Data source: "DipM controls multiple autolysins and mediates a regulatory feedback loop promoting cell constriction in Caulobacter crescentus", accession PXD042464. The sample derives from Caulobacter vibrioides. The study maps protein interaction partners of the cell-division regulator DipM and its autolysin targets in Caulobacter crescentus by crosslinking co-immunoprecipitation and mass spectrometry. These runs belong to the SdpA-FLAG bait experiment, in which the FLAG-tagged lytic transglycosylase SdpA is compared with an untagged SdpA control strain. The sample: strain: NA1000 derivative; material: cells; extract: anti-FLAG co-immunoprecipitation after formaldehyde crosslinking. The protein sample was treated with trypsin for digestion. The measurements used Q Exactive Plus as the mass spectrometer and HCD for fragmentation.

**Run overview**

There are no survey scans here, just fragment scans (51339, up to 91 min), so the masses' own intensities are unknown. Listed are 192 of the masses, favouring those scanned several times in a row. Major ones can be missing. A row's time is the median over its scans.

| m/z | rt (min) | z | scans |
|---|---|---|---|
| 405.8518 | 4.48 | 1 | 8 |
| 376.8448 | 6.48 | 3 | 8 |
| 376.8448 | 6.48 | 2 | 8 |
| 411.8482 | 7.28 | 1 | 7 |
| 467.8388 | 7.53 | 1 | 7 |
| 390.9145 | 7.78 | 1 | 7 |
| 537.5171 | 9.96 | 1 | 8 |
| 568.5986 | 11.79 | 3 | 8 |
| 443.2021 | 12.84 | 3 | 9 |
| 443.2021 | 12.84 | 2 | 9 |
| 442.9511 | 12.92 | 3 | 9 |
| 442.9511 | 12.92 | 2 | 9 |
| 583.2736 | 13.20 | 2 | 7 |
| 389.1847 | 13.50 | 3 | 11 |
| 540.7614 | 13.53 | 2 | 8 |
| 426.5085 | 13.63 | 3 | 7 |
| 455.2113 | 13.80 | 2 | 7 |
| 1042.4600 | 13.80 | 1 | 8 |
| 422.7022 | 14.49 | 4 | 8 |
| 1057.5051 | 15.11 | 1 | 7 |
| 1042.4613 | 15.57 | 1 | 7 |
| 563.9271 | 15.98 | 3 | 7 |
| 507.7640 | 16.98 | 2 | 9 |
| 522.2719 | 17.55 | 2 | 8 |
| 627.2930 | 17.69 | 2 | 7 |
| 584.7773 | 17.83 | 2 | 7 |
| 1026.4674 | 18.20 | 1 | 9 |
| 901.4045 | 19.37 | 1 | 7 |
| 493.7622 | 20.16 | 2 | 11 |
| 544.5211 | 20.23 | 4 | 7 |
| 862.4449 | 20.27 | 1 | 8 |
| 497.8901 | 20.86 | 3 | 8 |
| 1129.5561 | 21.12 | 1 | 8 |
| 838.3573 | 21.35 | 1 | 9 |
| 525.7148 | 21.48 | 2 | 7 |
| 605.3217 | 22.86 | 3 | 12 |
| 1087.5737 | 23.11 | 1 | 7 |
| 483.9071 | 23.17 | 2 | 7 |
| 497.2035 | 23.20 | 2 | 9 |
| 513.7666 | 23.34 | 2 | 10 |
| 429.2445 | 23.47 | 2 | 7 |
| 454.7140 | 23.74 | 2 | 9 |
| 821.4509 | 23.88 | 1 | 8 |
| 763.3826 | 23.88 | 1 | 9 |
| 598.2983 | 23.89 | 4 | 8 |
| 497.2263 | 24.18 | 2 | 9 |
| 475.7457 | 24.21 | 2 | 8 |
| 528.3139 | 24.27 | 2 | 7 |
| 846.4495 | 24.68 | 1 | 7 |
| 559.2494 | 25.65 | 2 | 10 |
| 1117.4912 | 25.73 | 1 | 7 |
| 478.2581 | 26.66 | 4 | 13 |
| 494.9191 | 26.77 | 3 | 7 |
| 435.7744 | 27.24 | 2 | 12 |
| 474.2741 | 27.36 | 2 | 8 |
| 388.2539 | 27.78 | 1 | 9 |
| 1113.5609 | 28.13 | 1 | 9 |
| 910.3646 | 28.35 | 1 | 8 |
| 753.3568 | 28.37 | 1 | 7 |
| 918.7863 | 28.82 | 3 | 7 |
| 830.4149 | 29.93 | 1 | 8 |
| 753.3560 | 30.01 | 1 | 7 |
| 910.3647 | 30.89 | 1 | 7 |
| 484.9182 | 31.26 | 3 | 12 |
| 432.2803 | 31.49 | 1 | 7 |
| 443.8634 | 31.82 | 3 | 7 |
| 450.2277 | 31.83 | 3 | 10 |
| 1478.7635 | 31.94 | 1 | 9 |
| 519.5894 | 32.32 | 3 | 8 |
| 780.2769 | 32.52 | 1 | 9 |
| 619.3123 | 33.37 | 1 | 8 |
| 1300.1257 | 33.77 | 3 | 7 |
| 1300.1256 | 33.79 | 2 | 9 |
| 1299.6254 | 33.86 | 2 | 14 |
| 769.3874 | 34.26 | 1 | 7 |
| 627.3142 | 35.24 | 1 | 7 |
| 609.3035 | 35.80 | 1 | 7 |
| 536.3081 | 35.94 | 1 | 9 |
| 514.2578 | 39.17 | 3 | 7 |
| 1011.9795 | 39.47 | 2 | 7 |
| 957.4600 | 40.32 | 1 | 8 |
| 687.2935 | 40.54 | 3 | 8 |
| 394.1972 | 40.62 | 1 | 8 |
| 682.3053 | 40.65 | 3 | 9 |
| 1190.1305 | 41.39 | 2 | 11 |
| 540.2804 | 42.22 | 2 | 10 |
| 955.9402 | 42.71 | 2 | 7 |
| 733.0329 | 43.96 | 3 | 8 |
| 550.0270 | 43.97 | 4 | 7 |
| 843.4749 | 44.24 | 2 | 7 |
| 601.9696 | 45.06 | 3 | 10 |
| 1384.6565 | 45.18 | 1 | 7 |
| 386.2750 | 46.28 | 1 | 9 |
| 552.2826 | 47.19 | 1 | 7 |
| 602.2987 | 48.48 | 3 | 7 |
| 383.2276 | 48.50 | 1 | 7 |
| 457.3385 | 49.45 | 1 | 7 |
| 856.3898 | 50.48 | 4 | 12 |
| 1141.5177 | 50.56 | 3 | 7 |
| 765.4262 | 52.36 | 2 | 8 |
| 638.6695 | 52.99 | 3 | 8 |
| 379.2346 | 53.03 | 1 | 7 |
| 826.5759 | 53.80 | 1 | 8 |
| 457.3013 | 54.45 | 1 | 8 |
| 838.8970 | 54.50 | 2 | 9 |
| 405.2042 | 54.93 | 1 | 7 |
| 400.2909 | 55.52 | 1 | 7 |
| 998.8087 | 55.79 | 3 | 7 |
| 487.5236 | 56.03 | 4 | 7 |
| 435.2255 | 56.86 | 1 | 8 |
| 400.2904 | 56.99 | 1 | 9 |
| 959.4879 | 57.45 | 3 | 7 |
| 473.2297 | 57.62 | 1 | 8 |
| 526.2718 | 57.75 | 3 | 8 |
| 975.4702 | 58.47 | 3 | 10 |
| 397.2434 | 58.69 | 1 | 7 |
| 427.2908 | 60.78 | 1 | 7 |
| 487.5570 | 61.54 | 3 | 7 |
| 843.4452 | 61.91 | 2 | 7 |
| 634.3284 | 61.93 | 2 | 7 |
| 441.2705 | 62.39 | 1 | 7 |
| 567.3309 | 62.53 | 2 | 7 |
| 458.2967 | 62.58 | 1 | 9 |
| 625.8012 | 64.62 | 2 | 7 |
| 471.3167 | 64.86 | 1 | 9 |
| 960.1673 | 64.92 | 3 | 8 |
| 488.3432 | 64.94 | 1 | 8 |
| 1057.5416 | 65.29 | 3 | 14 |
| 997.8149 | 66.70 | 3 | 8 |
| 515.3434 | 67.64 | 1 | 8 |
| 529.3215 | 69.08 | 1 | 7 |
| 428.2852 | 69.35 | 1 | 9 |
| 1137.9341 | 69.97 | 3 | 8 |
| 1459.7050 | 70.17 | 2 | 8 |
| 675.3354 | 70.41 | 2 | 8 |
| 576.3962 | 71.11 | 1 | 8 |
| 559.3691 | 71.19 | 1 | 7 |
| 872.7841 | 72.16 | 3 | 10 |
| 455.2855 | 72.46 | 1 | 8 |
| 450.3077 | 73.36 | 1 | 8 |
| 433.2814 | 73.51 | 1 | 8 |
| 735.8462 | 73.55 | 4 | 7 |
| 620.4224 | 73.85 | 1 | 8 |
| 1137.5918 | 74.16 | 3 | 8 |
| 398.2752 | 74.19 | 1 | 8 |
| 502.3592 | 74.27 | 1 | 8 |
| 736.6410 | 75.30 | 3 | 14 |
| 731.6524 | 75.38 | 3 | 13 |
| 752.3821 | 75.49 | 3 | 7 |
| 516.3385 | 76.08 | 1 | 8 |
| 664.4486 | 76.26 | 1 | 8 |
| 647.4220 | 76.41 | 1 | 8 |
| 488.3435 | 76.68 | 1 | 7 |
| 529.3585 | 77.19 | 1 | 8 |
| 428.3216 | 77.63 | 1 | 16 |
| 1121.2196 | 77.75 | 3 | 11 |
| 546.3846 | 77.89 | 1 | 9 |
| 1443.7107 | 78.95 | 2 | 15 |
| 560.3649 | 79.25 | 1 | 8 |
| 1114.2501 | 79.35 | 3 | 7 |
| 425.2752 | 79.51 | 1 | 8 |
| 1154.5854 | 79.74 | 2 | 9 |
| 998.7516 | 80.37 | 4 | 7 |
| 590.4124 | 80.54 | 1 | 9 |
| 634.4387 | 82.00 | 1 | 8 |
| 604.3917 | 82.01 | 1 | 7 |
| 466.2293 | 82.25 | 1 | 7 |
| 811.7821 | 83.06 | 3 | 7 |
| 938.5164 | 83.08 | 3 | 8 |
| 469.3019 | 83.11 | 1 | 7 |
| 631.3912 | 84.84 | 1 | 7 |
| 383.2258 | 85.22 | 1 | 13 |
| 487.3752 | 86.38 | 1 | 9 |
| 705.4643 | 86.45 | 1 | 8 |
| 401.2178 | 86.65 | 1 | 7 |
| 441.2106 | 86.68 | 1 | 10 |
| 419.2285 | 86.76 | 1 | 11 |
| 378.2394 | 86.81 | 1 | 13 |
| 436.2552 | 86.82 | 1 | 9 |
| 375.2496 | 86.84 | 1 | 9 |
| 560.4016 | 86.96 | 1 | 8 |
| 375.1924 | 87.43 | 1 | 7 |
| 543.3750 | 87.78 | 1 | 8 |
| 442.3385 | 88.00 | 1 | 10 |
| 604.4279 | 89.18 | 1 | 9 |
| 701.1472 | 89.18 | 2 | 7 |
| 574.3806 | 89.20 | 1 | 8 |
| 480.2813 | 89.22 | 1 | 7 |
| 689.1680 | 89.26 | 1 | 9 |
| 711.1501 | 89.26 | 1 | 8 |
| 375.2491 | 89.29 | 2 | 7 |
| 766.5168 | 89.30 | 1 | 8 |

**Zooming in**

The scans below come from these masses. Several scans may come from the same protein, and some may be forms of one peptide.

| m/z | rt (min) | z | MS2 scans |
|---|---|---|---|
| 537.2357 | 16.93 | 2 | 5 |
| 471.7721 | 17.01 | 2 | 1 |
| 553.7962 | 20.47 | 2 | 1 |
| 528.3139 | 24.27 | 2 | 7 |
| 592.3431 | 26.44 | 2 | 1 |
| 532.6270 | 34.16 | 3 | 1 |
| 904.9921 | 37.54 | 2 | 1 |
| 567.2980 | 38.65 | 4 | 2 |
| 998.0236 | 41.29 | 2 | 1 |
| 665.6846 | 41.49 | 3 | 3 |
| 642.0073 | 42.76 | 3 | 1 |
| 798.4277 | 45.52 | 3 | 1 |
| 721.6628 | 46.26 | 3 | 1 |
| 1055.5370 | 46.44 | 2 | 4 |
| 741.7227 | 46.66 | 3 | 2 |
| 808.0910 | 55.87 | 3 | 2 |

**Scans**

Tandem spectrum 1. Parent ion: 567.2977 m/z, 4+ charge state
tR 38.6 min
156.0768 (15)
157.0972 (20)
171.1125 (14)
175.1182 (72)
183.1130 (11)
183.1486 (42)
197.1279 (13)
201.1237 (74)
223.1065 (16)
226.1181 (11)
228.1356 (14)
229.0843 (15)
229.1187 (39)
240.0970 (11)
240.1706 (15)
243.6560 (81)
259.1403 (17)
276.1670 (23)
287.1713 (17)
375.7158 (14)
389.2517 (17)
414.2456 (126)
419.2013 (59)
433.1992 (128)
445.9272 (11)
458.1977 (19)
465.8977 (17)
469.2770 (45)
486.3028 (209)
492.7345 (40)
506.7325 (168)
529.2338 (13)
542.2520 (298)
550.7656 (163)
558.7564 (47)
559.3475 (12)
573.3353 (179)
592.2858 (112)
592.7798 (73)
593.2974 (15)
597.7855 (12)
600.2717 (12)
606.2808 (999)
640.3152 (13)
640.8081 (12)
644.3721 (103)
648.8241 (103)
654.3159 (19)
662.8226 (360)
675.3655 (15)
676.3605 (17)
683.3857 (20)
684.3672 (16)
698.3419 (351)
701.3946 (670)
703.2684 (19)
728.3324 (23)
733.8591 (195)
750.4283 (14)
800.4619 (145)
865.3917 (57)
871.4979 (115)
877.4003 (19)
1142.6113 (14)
Assignment: RDADAAAGHFAQIAAVGASPITR
Conf.: 99%
Other contenders: none found
Labelled peaks:
156.0768 (15) (?)
157.0972 (20) (int VG)
171.1125 (14) (int AV)
175.1182 (72) (y1)
183.1130 (11) (?)
183.1486 (42) (?)
197.1279 (13) (?)
201.1237 (74) (?)
223.1065 (16) (?)
226.1181 (11) (?)
228.1356 (14) (int AVG)
229.0843 (15) (?)
229.1187 (39) (?)
240.0970 (11) (?)
240.1706 (15) (?)
243.6560 (81) (y4²⁺)
259.1403 (17) (y2-NH3)
276.1670 (23) (y2)
287.1713 (17) (y5²⁺)
375.7158 (14) (?)
389.2517 (17) (y3)
414.2456 (126) (?)
419.2013 (59) (?)
433.1992 (128) (b9²⁺)
445.9272 (11) (?)
458.1977 (19) (b4)
465.8977 (17) (b14³⁺)
469.2770 (45) (y4-NH3)
486.3028 (209) (y4)
492.7345 (40) (?)
506.7325 (168) (b10²⁺)
529.2338 (13) (b5)
542.2520 (298) (b11²⁺)
550.7656 (163) (?)
558.7564 (47) (?)
559.3475 (12) (?)
573.3353 (179) (y5)
592.2858 (112) (?)
592.7798 (73) (?)
593.2974 (15) (?)
597.7855 (12) (?)
600.2717 (12) (b6)
606.2808 (999) (b12²⁺)
640.3152 (13) (?)
640.8081 (12) (?)
644.3721 (103) (y6)
648.8241 (103) (?)
654.3159 (19) (b13-NH3²⁺)
662.8226 (360) (b13²⁺)
675.3655 (15) (?)
676.3605 (17) (?)
683.3857 (20) (y7-H2O)
684.3672 (16) (y7-NH3)
698.3419 (351) (b14²⁺)
701.3946 (670) (y7)
703.2684 (19) (?)
728.3324 (23) (b8)
733.8591 (195) (b15²⁺)
750.4283 (14) (?)
800.4619 (145) (y8)
865.3917 (57) (b9)
871.4979 (115) (y9)
877.4003 (19) (?)
1142.6113 (14) (?)

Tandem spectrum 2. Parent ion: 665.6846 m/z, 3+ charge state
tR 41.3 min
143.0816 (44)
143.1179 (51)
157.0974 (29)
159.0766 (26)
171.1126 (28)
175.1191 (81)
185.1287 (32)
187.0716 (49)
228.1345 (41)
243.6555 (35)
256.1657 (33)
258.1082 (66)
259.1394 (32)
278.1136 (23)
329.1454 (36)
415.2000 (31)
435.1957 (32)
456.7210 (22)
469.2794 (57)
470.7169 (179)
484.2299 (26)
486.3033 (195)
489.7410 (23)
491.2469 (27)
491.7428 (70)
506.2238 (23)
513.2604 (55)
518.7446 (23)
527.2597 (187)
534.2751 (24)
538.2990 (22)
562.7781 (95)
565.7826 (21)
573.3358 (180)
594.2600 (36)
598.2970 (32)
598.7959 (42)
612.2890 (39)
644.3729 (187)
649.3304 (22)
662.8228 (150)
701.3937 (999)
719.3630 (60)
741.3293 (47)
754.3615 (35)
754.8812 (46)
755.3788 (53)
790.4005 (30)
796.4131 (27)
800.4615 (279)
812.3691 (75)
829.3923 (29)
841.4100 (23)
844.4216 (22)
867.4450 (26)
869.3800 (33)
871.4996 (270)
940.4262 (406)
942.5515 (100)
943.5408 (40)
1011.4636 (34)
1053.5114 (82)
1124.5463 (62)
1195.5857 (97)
Relative to scan 1, this peptide measures about 271.13 Da lighter. Shared peaks include scan 1's y1, y4, y4²⁺, y5, y6, y7, y8 and y9. Shifted by that mass, divided by the ion's charge: that scan's b4 to 187.0716 (b2 here), b5 to 258.1082 (b3 here), b6 to 329.1454 (b4 here), b9 to 594.2600 (b7 here), b12²⁺ to 470.7169 (b10²⁺ here).
Assignment: ADAAAGHFAQIAAVGASPITR
Conf.: 99%
Other contenders: none found
Labelled peaks:
143.0816 (44) (int AA)
143.1179 (51) (int AV-CO)
157.0974 (29) (int VG)
159.0766 (26) (a2)
171.1126 (28) (int AV)
175.1191 (81) (y1)
185.1287 (32) (int IA)
187.0716 (49) (b2)
228.1345 (41) (int AVG)
243.6555 (35) (y4²⁺)
256.1657 (33) (int IAA)
258.1082 (66) (b3)
259.1394 (32) (y2-NH3)
278.1136 (23) (?)
329.1454 (36) (b4)
415.2000 (31) (?)
435.1957 (32) (?)
456.7210 (22) (?)
469.2794 (57) (y4-NH3)
470.7169 (179) (b10²⁺)
484.2299 (26) (int HFAQ)
486.3033 (195) (y4)
489.7410 (23) (?)
491.2469 (27) (?)
491.7428 (70) (?)
506.2238 (23) (?)
513.2604 (55) (?)
518.7446 (23) (b11-NH3²⁺)
527.2597 (187) (b11²⁺)
534.2751 (24) (?)
538.2990 (22) (?)
562.7781 (95) (b12²⁺)
565.7826 (21) (?)
573.3358 (180) (y5)
594.2600 (36) (b7)
598.2970 (32) (b13²⁺)
598.7959 (42) (b13²⁺ 13C)
612.2890 (39) (?)
644.3729 (187) (y6)
649.3304 (22) (?)
662.8228 (150) (?)
701.3937 (999) (y7)
719.3630 (60) (?)
741.3293 (47) (b8)
754.3615 (35) (?)
754.8812 (46) (?)
755.3788 (53) (b17²⁺)
790.4005 (30) (?)
796.4131 (27) (?)
800.4615 (279) (y8)
812.3691 (75) (b9)
829.3923 (29) (?)
841.4100 (23) (?)
844.4216 (22) (?)
867.4450 (26) (?)
869.3800 (33) (?)
871.4996 (270) (y9)
940.4262 (406) (b10)
942.5515 (100) (?)
943.5408 (40) (?)
1011.4636 (34) (?)
1053.5114 (82) (b11)
1124.5463 (62) (b12)
1195.5857 (97) (b13)

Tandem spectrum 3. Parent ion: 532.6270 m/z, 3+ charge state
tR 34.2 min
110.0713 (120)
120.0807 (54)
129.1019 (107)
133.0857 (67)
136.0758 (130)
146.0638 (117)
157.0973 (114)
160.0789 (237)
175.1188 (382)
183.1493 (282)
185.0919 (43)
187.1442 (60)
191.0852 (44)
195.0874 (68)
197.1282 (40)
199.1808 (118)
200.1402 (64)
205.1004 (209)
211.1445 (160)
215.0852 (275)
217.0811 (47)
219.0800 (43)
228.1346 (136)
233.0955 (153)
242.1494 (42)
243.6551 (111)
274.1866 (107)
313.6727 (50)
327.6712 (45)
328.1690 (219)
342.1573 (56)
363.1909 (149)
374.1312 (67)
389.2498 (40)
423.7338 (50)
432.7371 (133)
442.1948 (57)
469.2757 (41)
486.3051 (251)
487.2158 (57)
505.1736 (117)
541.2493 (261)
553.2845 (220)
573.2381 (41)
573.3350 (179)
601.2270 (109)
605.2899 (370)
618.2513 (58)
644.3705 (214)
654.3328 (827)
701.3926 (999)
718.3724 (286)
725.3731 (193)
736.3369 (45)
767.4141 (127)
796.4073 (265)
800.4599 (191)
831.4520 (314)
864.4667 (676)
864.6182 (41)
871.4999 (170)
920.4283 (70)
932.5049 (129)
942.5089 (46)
Against scan 2, this peptide measures about 399.17 Da lighter. Recurring here: that scan's y1, y4, y4²⁺, y5, y6, y7, y8 and y9. Shifted by that mass, divided by the ion's charge: that scan's b7 to 195.0874 (b2 here), b8 to 342.1573 (b3 here), b10 to 541.2493 (b5 here), b11 to 654.3328 (b6 here), b11²⁺ to 327.6712 (b6²⁺ here).
Assignment: GHFAQIAAVGASPITR
Conf.: 99%
Other contenders: none found
Labelled peaks:
110.0713 (120) (Imm-H)
120.0807 (54) (Imm-F)
129.1019 (107) (int VG-CO)
133.0857 (67) (?)
136.0758 (130) (?)
146.0638 (117) (?)
157.0973 (114) (int VG)
160.0789 (237) (?)
175.1188 (382) (y1)
183.1493 (282) (int PI-CO)
185.0919 (43) (int SP)
187.1442 (60) (?)
191.0852 (44) (?)
195.0874 (68) (b2)
197.1282 (40) (?)
199.1808 (118) (?)
200.1402 (64) (?)
205.1004 (209) (?)
211.1445 (160) (int PI)
215.0852 (275) (?)
217.0811 (47) (?)
219.0800 (43) (?)
228.1346 (136) (int AVG)
233.0955 (153) (?)
242.1494 (42) (int QI)
243.6551 (111) (y4²⁺)
274.1866 (107) (?)
313.6727 (50) (?)
327.6712 (45) (b6²⁺)
328.1690 (219) (?)
342.1573 (56) (b3)
363.1909 (149) (b7²⁺)
374.1312 (67) (?)
389.2498 (40) (y3)
423.7338 (50) (?)
432.7371 (133) (?)
442.1948 (57) (?)
469.2757 (41) (y4-NH3)
486.3051 (251) (y4)
487.2158 (57) (?)
505.1736 (117) (?)
541.2493 (261) (b5)
553.2845 (220) (?)
573.2381 (41) (?)
573.3350 (179) (y5)
601.2270 (109) (?)
605.2899 (370) (?)
618.2513 (58) (?)
644.3705 (214) (y6)
654.3328 (827) (b6)
701.3926 (999) (y7)
718.3724 (286) (?)
725.3731 (193) (b7)
736.3369 (45) (?)
767.4141 (127) (?)
796.4073 (265) (b8)
800.4599 (191) (y8)
831.4520 (314) (?)
864.4667 (676) (?)
864.6182 (41) (?)
871.4999 (170) (y9)
920.4283 (70) (?)
932.5049 (129) (?)
942.5089 (46) (?)

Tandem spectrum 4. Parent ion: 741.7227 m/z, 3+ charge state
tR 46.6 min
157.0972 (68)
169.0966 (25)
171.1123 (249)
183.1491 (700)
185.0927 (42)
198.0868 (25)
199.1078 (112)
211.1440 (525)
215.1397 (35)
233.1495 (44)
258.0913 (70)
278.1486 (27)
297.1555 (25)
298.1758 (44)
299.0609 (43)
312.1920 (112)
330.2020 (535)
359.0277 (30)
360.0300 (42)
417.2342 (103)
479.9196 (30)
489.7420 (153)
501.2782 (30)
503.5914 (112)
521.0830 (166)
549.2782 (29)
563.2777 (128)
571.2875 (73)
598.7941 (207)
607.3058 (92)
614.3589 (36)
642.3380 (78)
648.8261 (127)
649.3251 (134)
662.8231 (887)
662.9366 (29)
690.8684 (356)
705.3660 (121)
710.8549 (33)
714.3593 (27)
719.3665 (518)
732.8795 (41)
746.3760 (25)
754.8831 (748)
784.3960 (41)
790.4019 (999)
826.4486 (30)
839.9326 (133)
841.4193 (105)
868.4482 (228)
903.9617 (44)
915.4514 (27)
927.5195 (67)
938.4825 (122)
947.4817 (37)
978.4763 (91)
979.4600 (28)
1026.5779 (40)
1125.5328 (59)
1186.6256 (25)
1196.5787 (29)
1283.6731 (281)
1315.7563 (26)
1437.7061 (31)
Assignment: LRDADAAAGHFAQIAAVGASPIT
Conf.: 99%
Other contenders: none found
Labelled peaks:
157.0972 (68) (int VG)
169.0966 (25) (?)
171.1123 (249) (int AV)
183.1491 (700) (int PI-CO)
185.0927 (42) (int SP)
198.0868 (25) (?)
199.1078 (112) (?)
211.1440 (525) (int PI)
215.1397 (35) (y2-H2O)
233.1495 (44) (y2)
258.0913 (70) (?)
278.1486 (27) (?)
297.1555 (25) (?)
298.1758 (44) (int SPI)
299.0609 (43) (?)
312.1920 (112) (y3-H2O)
330.2020 (535) (y3)
359.0277 (30) (?)
360.0300 (42) (?)
417.2342 (103) (y4)
479.9196 (30) (?)
489.7420 (153) (b10²⁺)
501.2782 (30) (?)
503.5914 (112) (?)
521.0830 (166) (?)
549.2782 (29) (?)
563.2777 (128) (b11²⁺)
571.2875 (73) (b5)
598.7941 (207) (b12²⁺)
607.3058 (92) (?)
614.3589 (36) (?)
642.3380 (78) (?)
648.8261 (127) (?)
649.3251 (134) (?)
662.8231 (887) (b13²⁺)
662.9366 (29) (?)
690.8684 (356) (?)
705.3660 (121) (?)
710.8549 (33) (b14-NH3²⁺)
714.3593 (27) (?)
719.3665 (518) (b14²⁺)
732.8795 (41) (?)
746.3760 (25) (b15-NH3²⁺)
754.8831 (748) (b15²⁺)
784.3960 (41) (b8)
790.4019 (999) (b16²⁺)
826.4486 (30) (?)
839.9326 (133) (b17²⁺)
841.4193 (105) (b9)
868.4482 (228) (b18²⁺)
903.9617 (44) (b19²⁺)
915.4514 (27) (?)
927.5195 (67) (?)
938.4825 (122) (b20-H2O²⁺)
947.4817 (37) (b20²⁺)
978.4763 (91) (b10)
979.4600 (28) (?)
1026.5779 (40) (?)
1125.5328 (59) (b11)
1186.6256 (25) (?)
1196.5787 (29) (b12)
1283.6731 (281) (?)
1315.7563 (26) (?)
1437.7061 (31) (?)

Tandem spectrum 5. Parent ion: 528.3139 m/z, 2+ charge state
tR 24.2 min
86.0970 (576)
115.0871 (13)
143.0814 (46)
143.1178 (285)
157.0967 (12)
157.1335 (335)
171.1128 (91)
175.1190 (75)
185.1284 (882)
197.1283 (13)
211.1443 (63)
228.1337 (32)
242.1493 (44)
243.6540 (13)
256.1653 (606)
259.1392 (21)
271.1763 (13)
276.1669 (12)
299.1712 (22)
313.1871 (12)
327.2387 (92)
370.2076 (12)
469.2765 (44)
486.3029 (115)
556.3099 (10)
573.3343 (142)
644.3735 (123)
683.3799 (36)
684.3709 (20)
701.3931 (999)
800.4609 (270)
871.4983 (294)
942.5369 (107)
Against scan 3, this peptide measures about 540.25 Da lighter. Shared peaks include scan 3's y1, y4, y5, y6, y7, y8 and y9. Moved by the same mass: that scan's b7 to 185.1284 (b2 here), b8 to 256.1653 (b3 here).
Assignment: IAAVGASPITR
Conf.: 99%
Other contenders: none found
Labelled peaks:
86.0970 (576) (Imm-L/I)
115.0871 (13) (int AA-CO)
143.0814 (46) (int AA)
143.1178 (285) (int AV-CO)
157.0967 (12) (int VG)
157.1335 (335) (a2)
171.1128 (91) (int AV)
175.1190 (75) (y1)
185.1284 (882) (b2)
197.1283 (13) (?)
211.1443 (63) (int PI)
228.1337 (32) (int AVG)
242.1493 (44) (int AAV)
243.6540 (13) (?)
256.1653 (606) (b3)
259.1392 (21) (y2-NH3)
271.1763 (13) (?)
276.1669 (12) (y2)
299.1712 (22) (int AAVG)
313.1871 (12) (?)
327.2387 (92) (?)
370.2076 (12) (?)
469.2765 (44) (y4-NH3)
486.3029 (115) (y4)
556.3099 (10) (y5-NH3)
573.3343 (142) (y5)
644.3735 (123) (y6)
683.3799 (36) (y7-H2O)
684.3709 (20) (y7-NH3)
701.3931 (999) (y7)
800.4609 (270) (y8)
871.4983 (294) (y9)
942.5369 (107) (y10)

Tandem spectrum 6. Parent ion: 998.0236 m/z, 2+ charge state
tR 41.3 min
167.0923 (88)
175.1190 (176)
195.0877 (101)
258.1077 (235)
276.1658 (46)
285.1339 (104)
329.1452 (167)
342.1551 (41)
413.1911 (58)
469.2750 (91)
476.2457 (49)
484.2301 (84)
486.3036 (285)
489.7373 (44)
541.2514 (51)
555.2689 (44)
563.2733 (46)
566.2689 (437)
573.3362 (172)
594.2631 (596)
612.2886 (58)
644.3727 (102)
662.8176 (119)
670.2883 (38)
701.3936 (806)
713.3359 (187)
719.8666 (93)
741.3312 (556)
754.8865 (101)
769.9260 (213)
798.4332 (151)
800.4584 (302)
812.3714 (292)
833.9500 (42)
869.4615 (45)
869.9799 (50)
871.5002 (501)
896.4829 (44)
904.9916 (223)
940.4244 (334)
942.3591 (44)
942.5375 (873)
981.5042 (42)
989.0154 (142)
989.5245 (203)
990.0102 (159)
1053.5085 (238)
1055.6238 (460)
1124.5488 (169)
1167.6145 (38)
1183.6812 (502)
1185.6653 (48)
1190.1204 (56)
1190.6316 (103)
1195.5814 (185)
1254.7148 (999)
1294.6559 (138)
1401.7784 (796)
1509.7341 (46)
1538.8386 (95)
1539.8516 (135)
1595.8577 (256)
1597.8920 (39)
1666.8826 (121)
The same neutral mass as scan 2, at another charge and at about the same time. Shared peaks include scan 2's b13, y1, y4, y5, y6, y7, y8 and y9.
Assignment: ADAAAGHFAQIAAVGASPITR
Conf.: 99%
Other contenders: none found
Labelled peaks:
167.0923 (88) (int GH-CO)
175.1190 (176) (y1)
195.0877 (101) (int GH)
258.1077 (235) (b3)
276.1658 (46) (y2)
285.1339 (104) (int HF)
329.1452 (167) (b4)
342.1551 (41) (int GHF)
413.1911 (58) (int AGHF)
469.2750 (91) (y4-NH3)
476.2457 (49) (?)
484.2301 (84) (int HFAQ)
486.3036 (285) (y4)
489.7373 (44) (?)
541.2514 (51) (?)
555.2689 (44) (?)
563.2733 (46) (?)
566.2689 (437) (a7)
573.3362 (172) (y5)
594.2631 (596) (b7)
612.2886 (58) (?)
644.3727 (102) (y6)
662.8176 (119) (?)
670.2883 (38) (?)
701.3936 (806) (y7)
713.3359 (187) (a8)
719.8666 (93) (?)
741.3312 (556) (b8)
754.8865 (101) (?)
769.9260 (213) (y15²⁺)
798.4332 (151) (y16²⁺)
800.4584 (302) (y8)
812.3714 (292) (b9)
833.9500 (42) (y17²⁺)
869.4615 (45) (y18²⁺)
869.9799 (50) (?)
871.5002 (501) (y9)
896.4829 (44) (y19-NH3²⁺)
904.9916 (223) (y19²⁺)
940.4244 (334) (b10)
942.3591 (44) (?)
942.5375 (873) (y10)
981.5042 (42) (?)
989.0154 (142) (p-H2O²⁺)
989.5245 (203) (p-H2O²⁺ 13C)
990.0102 (159) (?)
1053.5085 (238) (b11)
1055.6238 (460) (y11)
1124.5488 (169) (b12)
1167.6145 (38) (?)
1183.6812 (502) (y12)
1185.6653 (48) (?)
1190.1204 (56) (?)
1190.6316 (103) (?)
1195.5814 (185) (b13)
1254.7148 (999) (y13)
1294.6559 (138) (b14)
1401.7784 (796) (y14)
1509.7341 (46) (b17)
1538.8386 (95) (y15)
1539.8516 (135) (y15 13C)
1595.8577 (256) (y16)
1597.8920 (39) (?)
1666.8826 (121) (y17)

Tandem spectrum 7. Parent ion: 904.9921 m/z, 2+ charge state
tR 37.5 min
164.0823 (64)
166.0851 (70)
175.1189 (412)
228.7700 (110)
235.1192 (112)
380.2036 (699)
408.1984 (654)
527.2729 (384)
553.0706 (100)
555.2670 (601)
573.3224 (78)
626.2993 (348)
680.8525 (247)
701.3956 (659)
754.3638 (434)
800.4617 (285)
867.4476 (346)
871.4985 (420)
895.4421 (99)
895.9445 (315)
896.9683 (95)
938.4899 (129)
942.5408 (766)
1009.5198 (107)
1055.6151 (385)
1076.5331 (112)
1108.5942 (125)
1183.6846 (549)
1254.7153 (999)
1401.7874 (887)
Compared with scan 2, this peptide measures about 186.06 Da lighter. Recurring here: that scan's y1, y7, y8 and y9. Moved by the same mass: that scan's b7 to 408.1984 (b5 here), b8 to 555.2670 (b6 here), b9 to 626.2993 (b7 here), b10 to 754.3638 (b8 here), b11 to 867.4476 (b9 here).
Assignment: AAAGHFAQIAAVGASPITR
Conf.: 99%
Other contenders: none found
Labelled peaks:
164.0823 (64) (?)
166.0851 (70) (?)
175.1189 (412) (y1)
228.7700 (110) (?)
235.1192 (112) (?)
380.2036 (699) (a5)
408.1984 (654) (b5)
527.2729 (384) (a6)
553.0706 (100) (?)
555.2670 (601) (b6)
573.3224 (78) (?)
626.2993 (348) (b7)
680.8525 (247) (?)
701.3956 (659) (y7)
754.3638 (434) (b8)
800.4617 (285) (y8)
867.4476 (346) (b9)
871.4985 (420) (y9)
895.4421 (99) (?)
895.9445 (315) (?)
896.9683 (95) (?)
938.4899 (129) (b10)
942.5408 (766) (y10)
1009.5198 (107) (b11)
1055.6151 (385) (y11)
1076.5331 (112) (?)
1108.5942 (125) (b12)
1183.6846 (549) (y12)
1254.7153 (999) (y13)
1401.7874 (887) (y14)

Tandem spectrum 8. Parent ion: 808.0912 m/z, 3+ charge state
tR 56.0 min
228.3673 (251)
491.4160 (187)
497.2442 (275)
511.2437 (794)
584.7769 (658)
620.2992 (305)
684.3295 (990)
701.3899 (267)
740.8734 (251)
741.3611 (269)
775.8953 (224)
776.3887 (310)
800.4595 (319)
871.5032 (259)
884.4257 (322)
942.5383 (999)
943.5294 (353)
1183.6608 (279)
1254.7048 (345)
Assignment: unassigned

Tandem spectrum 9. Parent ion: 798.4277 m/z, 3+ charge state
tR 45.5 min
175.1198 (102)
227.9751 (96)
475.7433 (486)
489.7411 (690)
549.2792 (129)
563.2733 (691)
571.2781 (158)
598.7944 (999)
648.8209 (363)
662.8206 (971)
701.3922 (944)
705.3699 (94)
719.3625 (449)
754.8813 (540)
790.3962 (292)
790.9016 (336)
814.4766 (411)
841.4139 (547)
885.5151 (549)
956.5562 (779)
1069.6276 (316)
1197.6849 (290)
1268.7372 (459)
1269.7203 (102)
Assignment: not identified

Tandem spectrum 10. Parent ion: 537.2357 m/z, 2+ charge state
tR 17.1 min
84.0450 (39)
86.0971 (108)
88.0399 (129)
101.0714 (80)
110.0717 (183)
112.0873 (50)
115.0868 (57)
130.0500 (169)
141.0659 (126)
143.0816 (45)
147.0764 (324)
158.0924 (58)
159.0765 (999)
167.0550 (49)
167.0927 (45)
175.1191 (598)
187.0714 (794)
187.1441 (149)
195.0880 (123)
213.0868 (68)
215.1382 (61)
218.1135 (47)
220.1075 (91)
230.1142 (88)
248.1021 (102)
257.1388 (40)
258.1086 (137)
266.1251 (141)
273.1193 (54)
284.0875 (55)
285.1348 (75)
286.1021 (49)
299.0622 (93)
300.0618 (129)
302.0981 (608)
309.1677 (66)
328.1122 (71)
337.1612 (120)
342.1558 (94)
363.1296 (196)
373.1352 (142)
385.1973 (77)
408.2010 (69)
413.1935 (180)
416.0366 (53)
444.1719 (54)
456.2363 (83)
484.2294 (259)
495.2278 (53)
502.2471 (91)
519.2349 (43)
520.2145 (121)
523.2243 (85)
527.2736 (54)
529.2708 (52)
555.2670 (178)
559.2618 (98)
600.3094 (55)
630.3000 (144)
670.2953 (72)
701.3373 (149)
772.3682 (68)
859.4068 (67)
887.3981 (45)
Assignment: DADAAAGHFAQ
Conf.: 99%
Other contenders: none found
Labelled peaks:
84.0450 (39) (Imm-Q-NH3)
86.0971 (108) (?)
88.0399 (129) (a1)
101.0714 (80) (Imm-Q)
110.0717 (183) (Imm-H)
112.0873 (50) (?)
115.0868 (57) (int AA-CO)
130.0500 (169) (y1-NH3)
141.0659 (126) (?)
143.0816 (45) (int AA)
147.0764 (324) (y1)
158.0924 (58) (?)
159.0765 (999) (a2)
167.0550 (49) (?)
167.0927 (45) (int GH-CO)
175.1191 (598) (?)
187.0714 (794) (b2)
187.1441 (149) (?)
195.0880 (123) (int GH)
213.0868 (68) (?)
215.1382 (61) (?)
218.1135 (47) (y2)
220.1075 (91) (?)
230.1142 (88) (?)
248.1021 (102) (?)
257.1388 (40) (int HF-CO)
258.1086 (137) (int ADA)
266.1251 (141) (int AGH)
273.1193 (54) (?)
284.0875 (55) (b3-H2O)
285.1348 (75) (int HF)
286.1021 (49) (?)
299.0622 (93) (?)
300.0618 (129) (?)
302.0981 (608) (b3)
309.1677 (66) (?)
328.1122 (71) (?)
337.1612 (120) (int AAGH)
342.1558 (94) (int GHF)
363.1296 (196) (?)
373.1352 (142) (b4)
385.1973 (77) (?)
408.2010 (69) (?)
413.1935 (180) (int AGHF)
416.0366 (53) (?)
444.1719 (54) (b5)
456.2363 (83) (?)
484.2294 (259) (y4-H2O)
495.2278 (53) (?)
502.2471 (91) (?)
519.2349 (43) (?)
520.2145 (121) (?)
523.2243 (85) (?)
527.2736 (54) (?)
529.2708 (52) (?)
555.2670 (178) (?)
559.2618 (98) (y5)
600.3094 (55) (?)
630.3000 (144) (y6)
670.2953 (72) (?)
701.3373 (149) (y7)
772.3682 (68) (y8)
859.4068 (67) (?)
887.3981 (45) (y9)

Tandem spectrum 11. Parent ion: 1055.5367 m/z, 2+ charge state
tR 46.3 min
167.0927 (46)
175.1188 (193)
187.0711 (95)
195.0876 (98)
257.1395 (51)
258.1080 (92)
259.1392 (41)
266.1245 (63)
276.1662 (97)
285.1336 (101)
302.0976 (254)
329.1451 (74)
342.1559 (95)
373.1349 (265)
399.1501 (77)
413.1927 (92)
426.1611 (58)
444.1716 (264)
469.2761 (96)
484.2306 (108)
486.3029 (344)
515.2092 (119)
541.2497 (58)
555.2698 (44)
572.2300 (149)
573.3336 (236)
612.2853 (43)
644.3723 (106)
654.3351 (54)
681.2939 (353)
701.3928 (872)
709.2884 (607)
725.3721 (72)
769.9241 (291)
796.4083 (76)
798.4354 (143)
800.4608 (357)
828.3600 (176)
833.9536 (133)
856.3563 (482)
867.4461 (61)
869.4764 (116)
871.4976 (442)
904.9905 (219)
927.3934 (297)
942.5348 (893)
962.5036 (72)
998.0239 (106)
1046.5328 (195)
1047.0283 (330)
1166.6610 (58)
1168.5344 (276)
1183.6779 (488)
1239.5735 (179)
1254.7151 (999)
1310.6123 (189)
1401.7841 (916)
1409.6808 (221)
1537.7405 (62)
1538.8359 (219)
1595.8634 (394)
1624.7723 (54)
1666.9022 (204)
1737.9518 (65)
Against scan 6, the neutral mass is about 115.03 Da heavier. Recurring here: that scan's y15, y15²⁺, y16, y16²⁺, y17, y17²⁺, y18²⁺ and y19²⁺. Moved by the same mass: that scan's b3 to 373.1349 (b4 here), b4 to 444.1716 (b5 here), b7 to 709.2884 (b8 here), b8 to 856.3563 (b9 here), b9 to 927.3934 (b10 here).
Assignment: DADAAAGHFAQIAAVGASPITR
Conf.: 99%
Other contenders: none found
Labelled peaks:
167.0927 (46) (int GH-CO)
175.1188 (193) (y1)
187.0711 (95) (b2)
195.0876 (98) (int GH)
257.1395 (51) (int HF-CO)
258.1080 (92) (int ADA)
259.1392 (41) (y2-NH3)
266.1245 (63) (int AGH)
276.1662 (97) (y2)
285.1336 (101) (int HF)
302.0976 (254) (b3)
329.1451 (74) (int ADAA)
342.1559 (95) (int GHF)
373.1349 (265) (b4)
399.1501 (77) (?)
413.1927 (92) (int AGHF)
426.1611 (58) (b5-H2O)
444.1716 (264) (b5)
469.2761 (96) (y4-NH3)
484.2306 (108) (int HFAQ)
486.3029 (344) (y4)
515.2092 (119) (b6)
541.2497 (58) (?)
555.2698 (44) (?)
572.2300 (149) (b7)
573.3336 (236) (y5)
612.2853 (43) (?)
644.3723 (106) (y6)
654.3351 (54) (?)
681.2939 (353) (a8)
701.3928 (872) (y7)
709.2884 (607) (b8)
725.3721 (72) (?)
769.9241 (291) (y15²⁺)
796.4083 (76) (?)
798.4354 (143) (y16²⁺)
800.4608 (357) (y8)
828.3600 (176) (a9)
833.9536 (133) (y17²⁺)
856.3563 (482) (b9)
867.4461 (61) (?)
869.4764 (116) (y18²⁺)
871.4976 (442) (y9)
904.9905 (219) (y19²⁺)
927.3934 (297) (b10)
942.5348 (893) (y10)
962.5036 (72) (y20²⁺)
998.0239 (106) (y21²⁺)
1046.5328 (195) (p-H2O²⁺)
1047.0283 (330) (p-NH3²⁺)
1166.6610 (58) (y12-NH3)
1168.5344 (276) (b12)
1183.6779 (488) (y12)
1239.5735 (179) (b13)
1254.7151 (999) (y13)
1310.6123 (189) (b14)
1401.7841 (916) (y14)
1409.6808 (221) (b15)
1537.7405 (62) (b17)
1538.8359 (219) (y15)
1595.8634 (394) (y16)
1624.7723 (54) (b18)
1666.9022 (204) (y17)
1737.9518 (65) (y18)

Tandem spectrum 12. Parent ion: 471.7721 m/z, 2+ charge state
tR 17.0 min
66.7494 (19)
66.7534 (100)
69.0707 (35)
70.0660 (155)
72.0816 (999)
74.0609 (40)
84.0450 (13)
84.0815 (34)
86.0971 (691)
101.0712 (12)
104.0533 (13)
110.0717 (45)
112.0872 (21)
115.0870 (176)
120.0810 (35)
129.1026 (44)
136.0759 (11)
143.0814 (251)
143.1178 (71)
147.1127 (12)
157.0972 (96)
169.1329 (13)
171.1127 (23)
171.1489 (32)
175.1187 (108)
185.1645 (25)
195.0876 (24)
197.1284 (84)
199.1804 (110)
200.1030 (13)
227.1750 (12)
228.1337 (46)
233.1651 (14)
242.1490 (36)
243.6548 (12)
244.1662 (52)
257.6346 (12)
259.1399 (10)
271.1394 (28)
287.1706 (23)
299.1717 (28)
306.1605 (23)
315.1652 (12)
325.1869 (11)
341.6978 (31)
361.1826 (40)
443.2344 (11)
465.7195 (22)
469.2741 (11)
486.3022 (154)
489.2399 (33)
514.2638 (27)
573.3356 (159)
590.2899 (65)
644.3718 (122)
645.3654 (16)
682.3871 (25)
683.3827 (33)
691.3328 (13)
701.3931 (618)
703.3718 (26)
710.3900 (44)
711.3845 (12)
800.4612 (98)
Compared with scan 5, the neutral mass is about 113.08 Da lighter. Shared peaks include that scan's y1, y4, y5, y6, y7 and y8. Shifted by that mass: scan 5's b3 to 143.0814 (b2 here).
Assignment: AAVGASPITR
Conf.: 99%
Other contenders: none found
Labelled peaks:
66.7494 (19) (?)
66.7534 (100) (?)
69.0707 (35) (?)
70.0660 (155) (Imm-P)
72.0816 (999) (Imm-V)
74.0609 (40) (Imm-T)
84.0450 (13) (?)
84.0815 (34) (?)
86.0971 (691) (Imm-L/I)
101.0712 (12) (?)
104.0533 (13) (?)
110.0717 (45) (?)
112.0872 (21) (Imm-R-NH3)
115.0870 (176) (a2)
120.0810 (35) (?)
129.1026 (44) (int VG-CO)
136.0759 (11) (?)
143.0814 (251) (b2)
143.1178 (71) (int AV-CO)
147.1127 (12) (?)
157.0972 (96) (int VG)
169.1329 (13) (?)
171.1127 (23) (int AV)
171.1489 (32) (?)
175.1187 (108) (y1)
185.1645 (25) (?)
195.0876 (24) (?)
197.1284 (84) (?)
199.1804 (110) (?)
200.1030 (13) (?)
227.1750 (12) (?)
228.1337 (46) (int AVG)
233.1651 (14) (?)
242.1490 (36) (b3)
243.6548 (12) (?)
244.1662 (52) (?)
257.6346 (12) (?)
259.1399 (10) (y2-NH3)
271.1394 (28) (?)
287.1706 (23) (y5²⁺)
299.1717 (28) (b4)
306.1605 (23) (?)
315.1652 (12) (int VGAS)
325.1869 (11) (?)
341.6978 (31) (?)
361.1826 (40) (?)
443.2344 (11) (?)
465.7195 (22) (?)
469.2741 (11) (y4-NH3)
486.3022 (154) (y4)
489.2399 (33) (?)
514.2638 (27) (?)
573.3356 (159) (y5)
590.2899 (65) (?)
644.3718 (122) (y6)
645.3654 (16) (?)
682.3871 (25) (?)
683.3827 (33) (y7-H2O)
691.3328 (13) (?)
701.3931 (618) (y7)
703.3718 (26) (?)
710.3900 (44) (?)
711.3845 (12) (?)
800.4612 (98) (y8)

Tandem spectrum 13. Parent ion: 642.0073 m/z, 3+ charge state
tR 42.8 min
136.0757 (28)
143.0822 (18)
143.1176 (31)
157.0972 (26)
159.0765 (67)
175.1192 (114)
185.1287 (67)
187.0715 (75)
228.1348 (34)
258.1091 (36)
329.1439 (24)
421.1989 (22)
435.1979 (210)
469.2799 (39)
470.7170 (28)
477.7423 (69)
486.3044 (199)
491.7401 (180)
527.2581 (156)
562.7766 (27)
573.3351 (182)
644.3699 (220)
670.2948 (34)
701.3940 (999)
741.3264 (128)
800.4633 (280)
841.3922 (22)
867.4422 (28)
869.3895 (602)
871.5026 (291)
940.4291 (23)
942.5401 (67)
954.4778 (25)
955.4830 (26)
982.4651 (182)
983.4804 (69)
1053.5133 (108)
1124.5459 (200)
Compared with scan 2, the neutral mass is about 71.03 Da lighter. The peaks in common include that scan's y1, y4, y5, y6, y7, y8 and y9. Shifted by that mass: that scan's b3 to 187.0715 (b2 here), b4 to 258.1091 (b3 here), b8 to 670.2948 (b7 here), b9 to 741.3264 (b8 here), b10 to 869.3895 (b9 here).
Assignment: DAAAGHFAQIAAVGASPITR
Conf.: 99%
Other contenders: none found
Labelled peaks:
136.0757 (28) (?)
143.0822 (18) (int AA)
143.1176 (31) (?)
157.0972 (26) (int VG)
159.0765 (67) (a2)
175.1192 (114) (y1)
185.1287 (67) (int IA)
187.0715 (75) (b2)
228.1348 (34) (int AVG)
258.1091 (36) (b3)
329.1439 (24) (b4)
421.1989 (22) (?)
435.1979 (210) (b9²⁺)
469.2799 (39) (y4-NH3)
470.7170 (28) (?)
477.7423 (69) (?)
486.3044 (199) (y4)
491.7401 (180) (b10²⁺)
527.2581 (156) (b11²⁺)
562.7766 (27) (b12²⁺)
573.3351 (182) (y5)
644.3699 (220) (y6)
670.2948 (34) (b7)
701.3940 (999) (y7)
741.3264 (128) (b8)
800.4633 (280) (y8)
841.3922 (22) (a9)
867.4422 (28) (?)
869.3895 (602) (b9)
871.5026 (291) (y9)
940.4291 (23) (?)
942.5401 (67) (y10)
954.4778 (25) (a10)
955.4830 (26) (a10 13C)
982.4651 (182) (b10)
983.4804 (69) (?)
1053.5133 (108) (b11)
1124.5459 (200) (b12)

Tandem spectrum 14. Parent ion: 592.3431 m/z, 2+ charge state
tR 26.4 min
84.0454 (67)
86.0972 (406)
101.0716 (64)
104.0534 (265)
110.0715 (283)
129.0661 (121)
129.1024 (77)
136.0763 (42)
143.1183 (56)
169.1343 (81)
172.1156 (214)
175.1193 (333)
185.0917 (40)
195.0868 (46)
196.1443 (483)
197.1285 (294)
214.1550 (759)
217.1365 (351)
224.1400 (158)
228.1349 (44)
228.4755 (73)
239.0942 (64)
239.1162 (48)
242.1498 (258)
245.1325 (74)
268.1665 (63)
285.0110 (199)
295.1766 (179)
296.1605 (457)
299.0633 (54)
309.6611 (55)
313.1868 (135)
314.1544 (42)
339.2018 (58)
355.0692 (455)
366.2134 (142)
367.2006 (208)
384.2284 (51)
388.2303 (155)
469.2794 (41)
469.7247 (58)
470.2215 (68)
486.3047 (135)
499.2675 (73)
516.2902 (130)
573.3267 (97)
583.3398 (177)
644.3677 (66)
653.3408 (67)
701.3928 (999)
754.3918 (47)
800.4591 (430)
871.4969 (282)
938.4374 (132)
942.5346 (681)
Relative to scan 5, the neutral mass is about 128.06 Da heavier. The peaks in common include that scan's y1, y4, y5, y6, y7, y8, y9 and y10. Shifted by that mass: that scan's b2 to 313.1868 (b3 here), b3 to 384.2284 (b4 here).
Assignment: QIAAVGASPITR
Conf.: 99%
Other contenders: none found
Labelled peaks:
84.0454 (67) (Imm-Q-NH3)
86.0972 (406) (Imm-L/I)
101.0716 (64) (a1)
104.0534 (265) (?)
110.0715 (283) (?)
129.0661 (121) (int GA)
129.1024 (77) (?)
136.0763 (42) (?)
143.1183 (56) (?)
169.1343 (81) (?)
172.1156 (214) (?)
175.1193 (333) (y1)
185.0917 (40) (int SP)
195.0868 (46) (?)
196.1443 (483) (?)
197.1285 (294) (?)
214.1550 (759) (a2)
217.1365 (351) (?)
224.1400 (158) (b2-H2O)
228.1349 (44) (int AVG)
228.4755 (73) (?)
239.0942 (64) (?)
239.1162 (48) (?)
242.1498 (258) (b2)
245.1325 (74) (?)
268.1665 (63) (?)
285.0110 (199) (?)
295.1766 (179) (b3-H2O)
296.1605 (457) (b3-NH3)
299.0633 (54) (?)
309.6611 (55) (?)
313.1868 (135) (b3)
314.1544 (42) (?)
339.2018 (58) (?)
355.0692 (455) (?)
366.2134 (142) (b4-H2O)
367.2006 (208) (b4-NH3)
384.2284 (51) (b4)
388.2303 (155) (?)
469.2794 (41) (y4-NH3)
469.7247 (58) (?)
470.2215 (68) (?)
486.3047 (135) (y4)
499.2675 (73) (?)
516.2902 (130) (?)
573.3267 (97) (y5)
583.3398 (177) (p-H2O²⁺)
644.3677 (66) (y6)
653.3408 (67) (?)
701.3928 (999) (y7)
754.3918 (47) (?)
800.4591 (430) (y8)
871.4969 (282) (y9)
938.4374 (132) (?)
942.5346 (681) (y10)

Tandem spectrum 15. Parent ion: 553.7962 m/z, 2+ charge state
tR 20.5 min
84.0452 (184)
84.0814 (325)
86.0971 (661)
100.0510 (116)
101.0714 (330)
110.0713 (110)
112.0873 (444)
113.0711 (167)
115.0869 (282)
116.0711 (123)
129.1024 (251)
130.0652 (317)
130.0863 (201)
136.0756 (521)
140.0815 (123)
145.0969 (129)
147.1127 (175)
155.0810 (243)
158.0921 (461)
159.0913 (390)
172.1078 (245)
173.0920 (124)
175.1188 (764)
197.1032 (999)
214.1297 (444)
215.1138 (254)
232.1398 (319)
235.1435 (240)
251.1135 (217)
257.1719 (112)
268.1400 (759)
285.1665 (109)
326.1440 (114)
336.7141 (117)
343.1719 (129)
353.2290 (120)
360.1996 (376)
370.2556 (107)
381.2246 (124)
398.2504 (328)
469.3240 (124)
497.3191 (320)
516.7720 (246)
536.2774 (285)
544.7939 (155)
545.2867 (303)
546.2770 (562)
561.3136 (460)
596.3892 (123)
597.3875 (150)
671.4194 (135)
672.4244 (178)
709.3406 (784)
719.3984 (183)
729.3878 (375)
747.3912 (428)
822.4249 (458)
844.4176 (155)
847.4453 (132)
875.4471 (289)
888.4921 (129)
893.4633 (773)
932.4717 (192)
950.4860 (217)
Assignment: GRALYWQGR
Conf.: 99%
Other contenders: none found
Labelled peaks:
84.0452 (184) (Imm-Q-NH3)
84.0814 (325) (?)
86.0971 (661) (Imm-L/I)
100.0510 (116) (?)
101.0714 (330) (Imm-Q)
110.0713 (110) (?)
112.0873 (444) (Imm-R-NH3)
113.0711 (167) (?)
115.0869 (282) (?)
116.0711 (123) (?)
129.1024 (251) (?)
130.0652 (317) (?)
130.0863 (201) (?)
136.0756 (521) (Imm-Y)
140.0815 (123) (?)
145.0969 (129) (?)
147.1127 (175) (?)
155.0810 (243) (?)
158.0921 (461) (y1-NH3)
159.0913 (390) (Imm-W)
172.1078 (245) (?)
173.0920 (124) (?)
175.1188 (764) (y1)
197.1032 (999) (b2-NH3)
214.1297 (444) (b2)
215.1138 (254) (y2-NH3)
232.1398 (319) (y2)
235.1435 (240) (?)
251.1135 (217) (?)
257.1719 (112) (a3)
268.1400 (759) (b3-NH3)
285.1665 (109) (b3)
326.1440 (114) (?)
336.7141 (117) (?)
343.1719 (129) (y3-NH3)
353.2290 (120) (?)
360.1996 (376) (y3)
370.2556 (107) (a4)
381.2246 (124) (b4-NH3)
398.2504 (328) (b4)
469.3240 (124) (?)
497.3191 (320) (?)
516.7720 (246) (y8-NH3²⁺)
536.2774 (285) (?)
544.7939 (155) (p-H2O²⁺)
545.2867 (303) (p-NH3²⁺)
546.2770 (562) (y4)
561.3136 (460) (b5)
596.3892 (123) (?)
597.3875 (150) (?)
671.4194 (135) (?)
672.4244 (178) (?)
709.3406 (784) (y5)
719.3984 (183) (a6)
729.3878 (375) (b6-H2O)
747.3912 (428) (b6)
822.4249 (458) (y6)
844.4176 (155) (?)
847.4453 (132) (?)
875.4471 (289) (b7)
888.4921 (129) (?)
893.4633 (773) (y7)
932.4717 (192) (b8)
950.4860 (217) (?)

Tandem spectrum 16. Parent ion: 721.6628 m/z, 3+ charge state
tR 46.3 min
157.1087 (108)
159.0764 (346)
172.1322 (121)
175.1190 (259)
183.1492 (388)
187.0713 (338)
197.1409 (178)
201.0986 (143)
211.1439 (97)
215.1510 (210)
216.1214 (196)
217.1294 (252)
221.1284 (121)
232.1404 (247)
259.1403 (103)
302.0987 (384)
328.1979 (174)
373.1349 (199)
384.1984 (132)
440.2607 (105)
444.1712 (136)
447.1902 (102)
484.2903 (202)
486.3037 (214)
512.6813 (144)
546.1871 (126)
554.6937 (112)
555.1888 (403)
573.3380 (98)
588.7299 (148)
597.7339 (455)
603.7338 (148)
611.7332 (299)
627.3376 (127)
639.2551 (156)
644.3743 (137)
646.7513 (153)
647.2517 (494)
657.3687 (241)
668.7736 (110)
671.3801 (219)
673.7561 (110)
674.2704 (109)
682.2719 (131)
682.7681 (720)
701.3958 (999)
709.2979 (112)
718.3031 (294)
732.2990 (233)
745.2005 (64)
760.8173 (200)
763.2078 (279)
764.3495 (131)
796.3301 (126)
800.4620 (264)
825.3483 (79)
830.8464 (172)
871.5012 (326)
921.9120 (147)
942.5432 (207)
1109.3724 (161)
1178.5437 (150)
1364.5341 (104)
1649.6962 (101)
Assignment: unidentified

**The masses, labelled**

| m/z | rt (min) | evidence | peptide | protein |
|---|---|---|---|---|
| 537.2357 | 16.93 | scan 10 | DADAAAGHFAQ | sdpA |
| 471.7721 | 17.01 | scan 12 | AAVGASPITR | sdpA |
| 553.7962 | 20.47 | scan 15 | GRALYWQGR | sdpA |
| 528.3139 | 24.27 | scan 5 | IAAVGASPITR | sdpA |
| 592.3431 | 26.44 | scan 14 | QIAAVGASPITR | sdpA |
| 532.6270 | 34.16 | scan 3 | GHFAQIAAVGASPITR | sdpA |
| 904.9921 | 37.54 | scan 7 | AAAGHFAQIAAVGASPITR | sdpA |
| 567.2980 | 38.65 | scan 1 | RDADAAAGHFAQIAAVGASPITR | sdpA |
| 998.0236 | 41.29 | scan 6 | ADAAAGHFAQIAAVGASPITR | sdpA |
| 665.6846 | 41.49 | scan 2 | ADAAAGHFAQIAAVGASPITR | sdpA |
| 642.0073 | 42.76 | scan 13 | DAAAGHFAQIAAVGASPITR | sdpA |
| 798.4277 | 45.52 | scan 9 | unassigned | - |
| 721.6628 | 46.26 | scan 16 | unassigned | - |
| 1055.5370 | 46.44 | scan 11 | DADAAAGHFAQIAAVGASPITR | sdpA |
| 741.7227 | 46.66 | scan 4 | LRDADAAAGHFAQIAAVGASPIT | sdpA |
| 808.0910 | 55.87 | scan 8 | unassigned | - |

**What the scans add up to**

- Scans 1, 2, 3, 4, 5, 6, 7, 10, 11, 12, 13, 14 and 15: 12 peptides of Soluble lytic murein transglycosylase SdpA (sdpA, A0A0H3C7P1). These scans cover residues 353-385 of its 699 residues.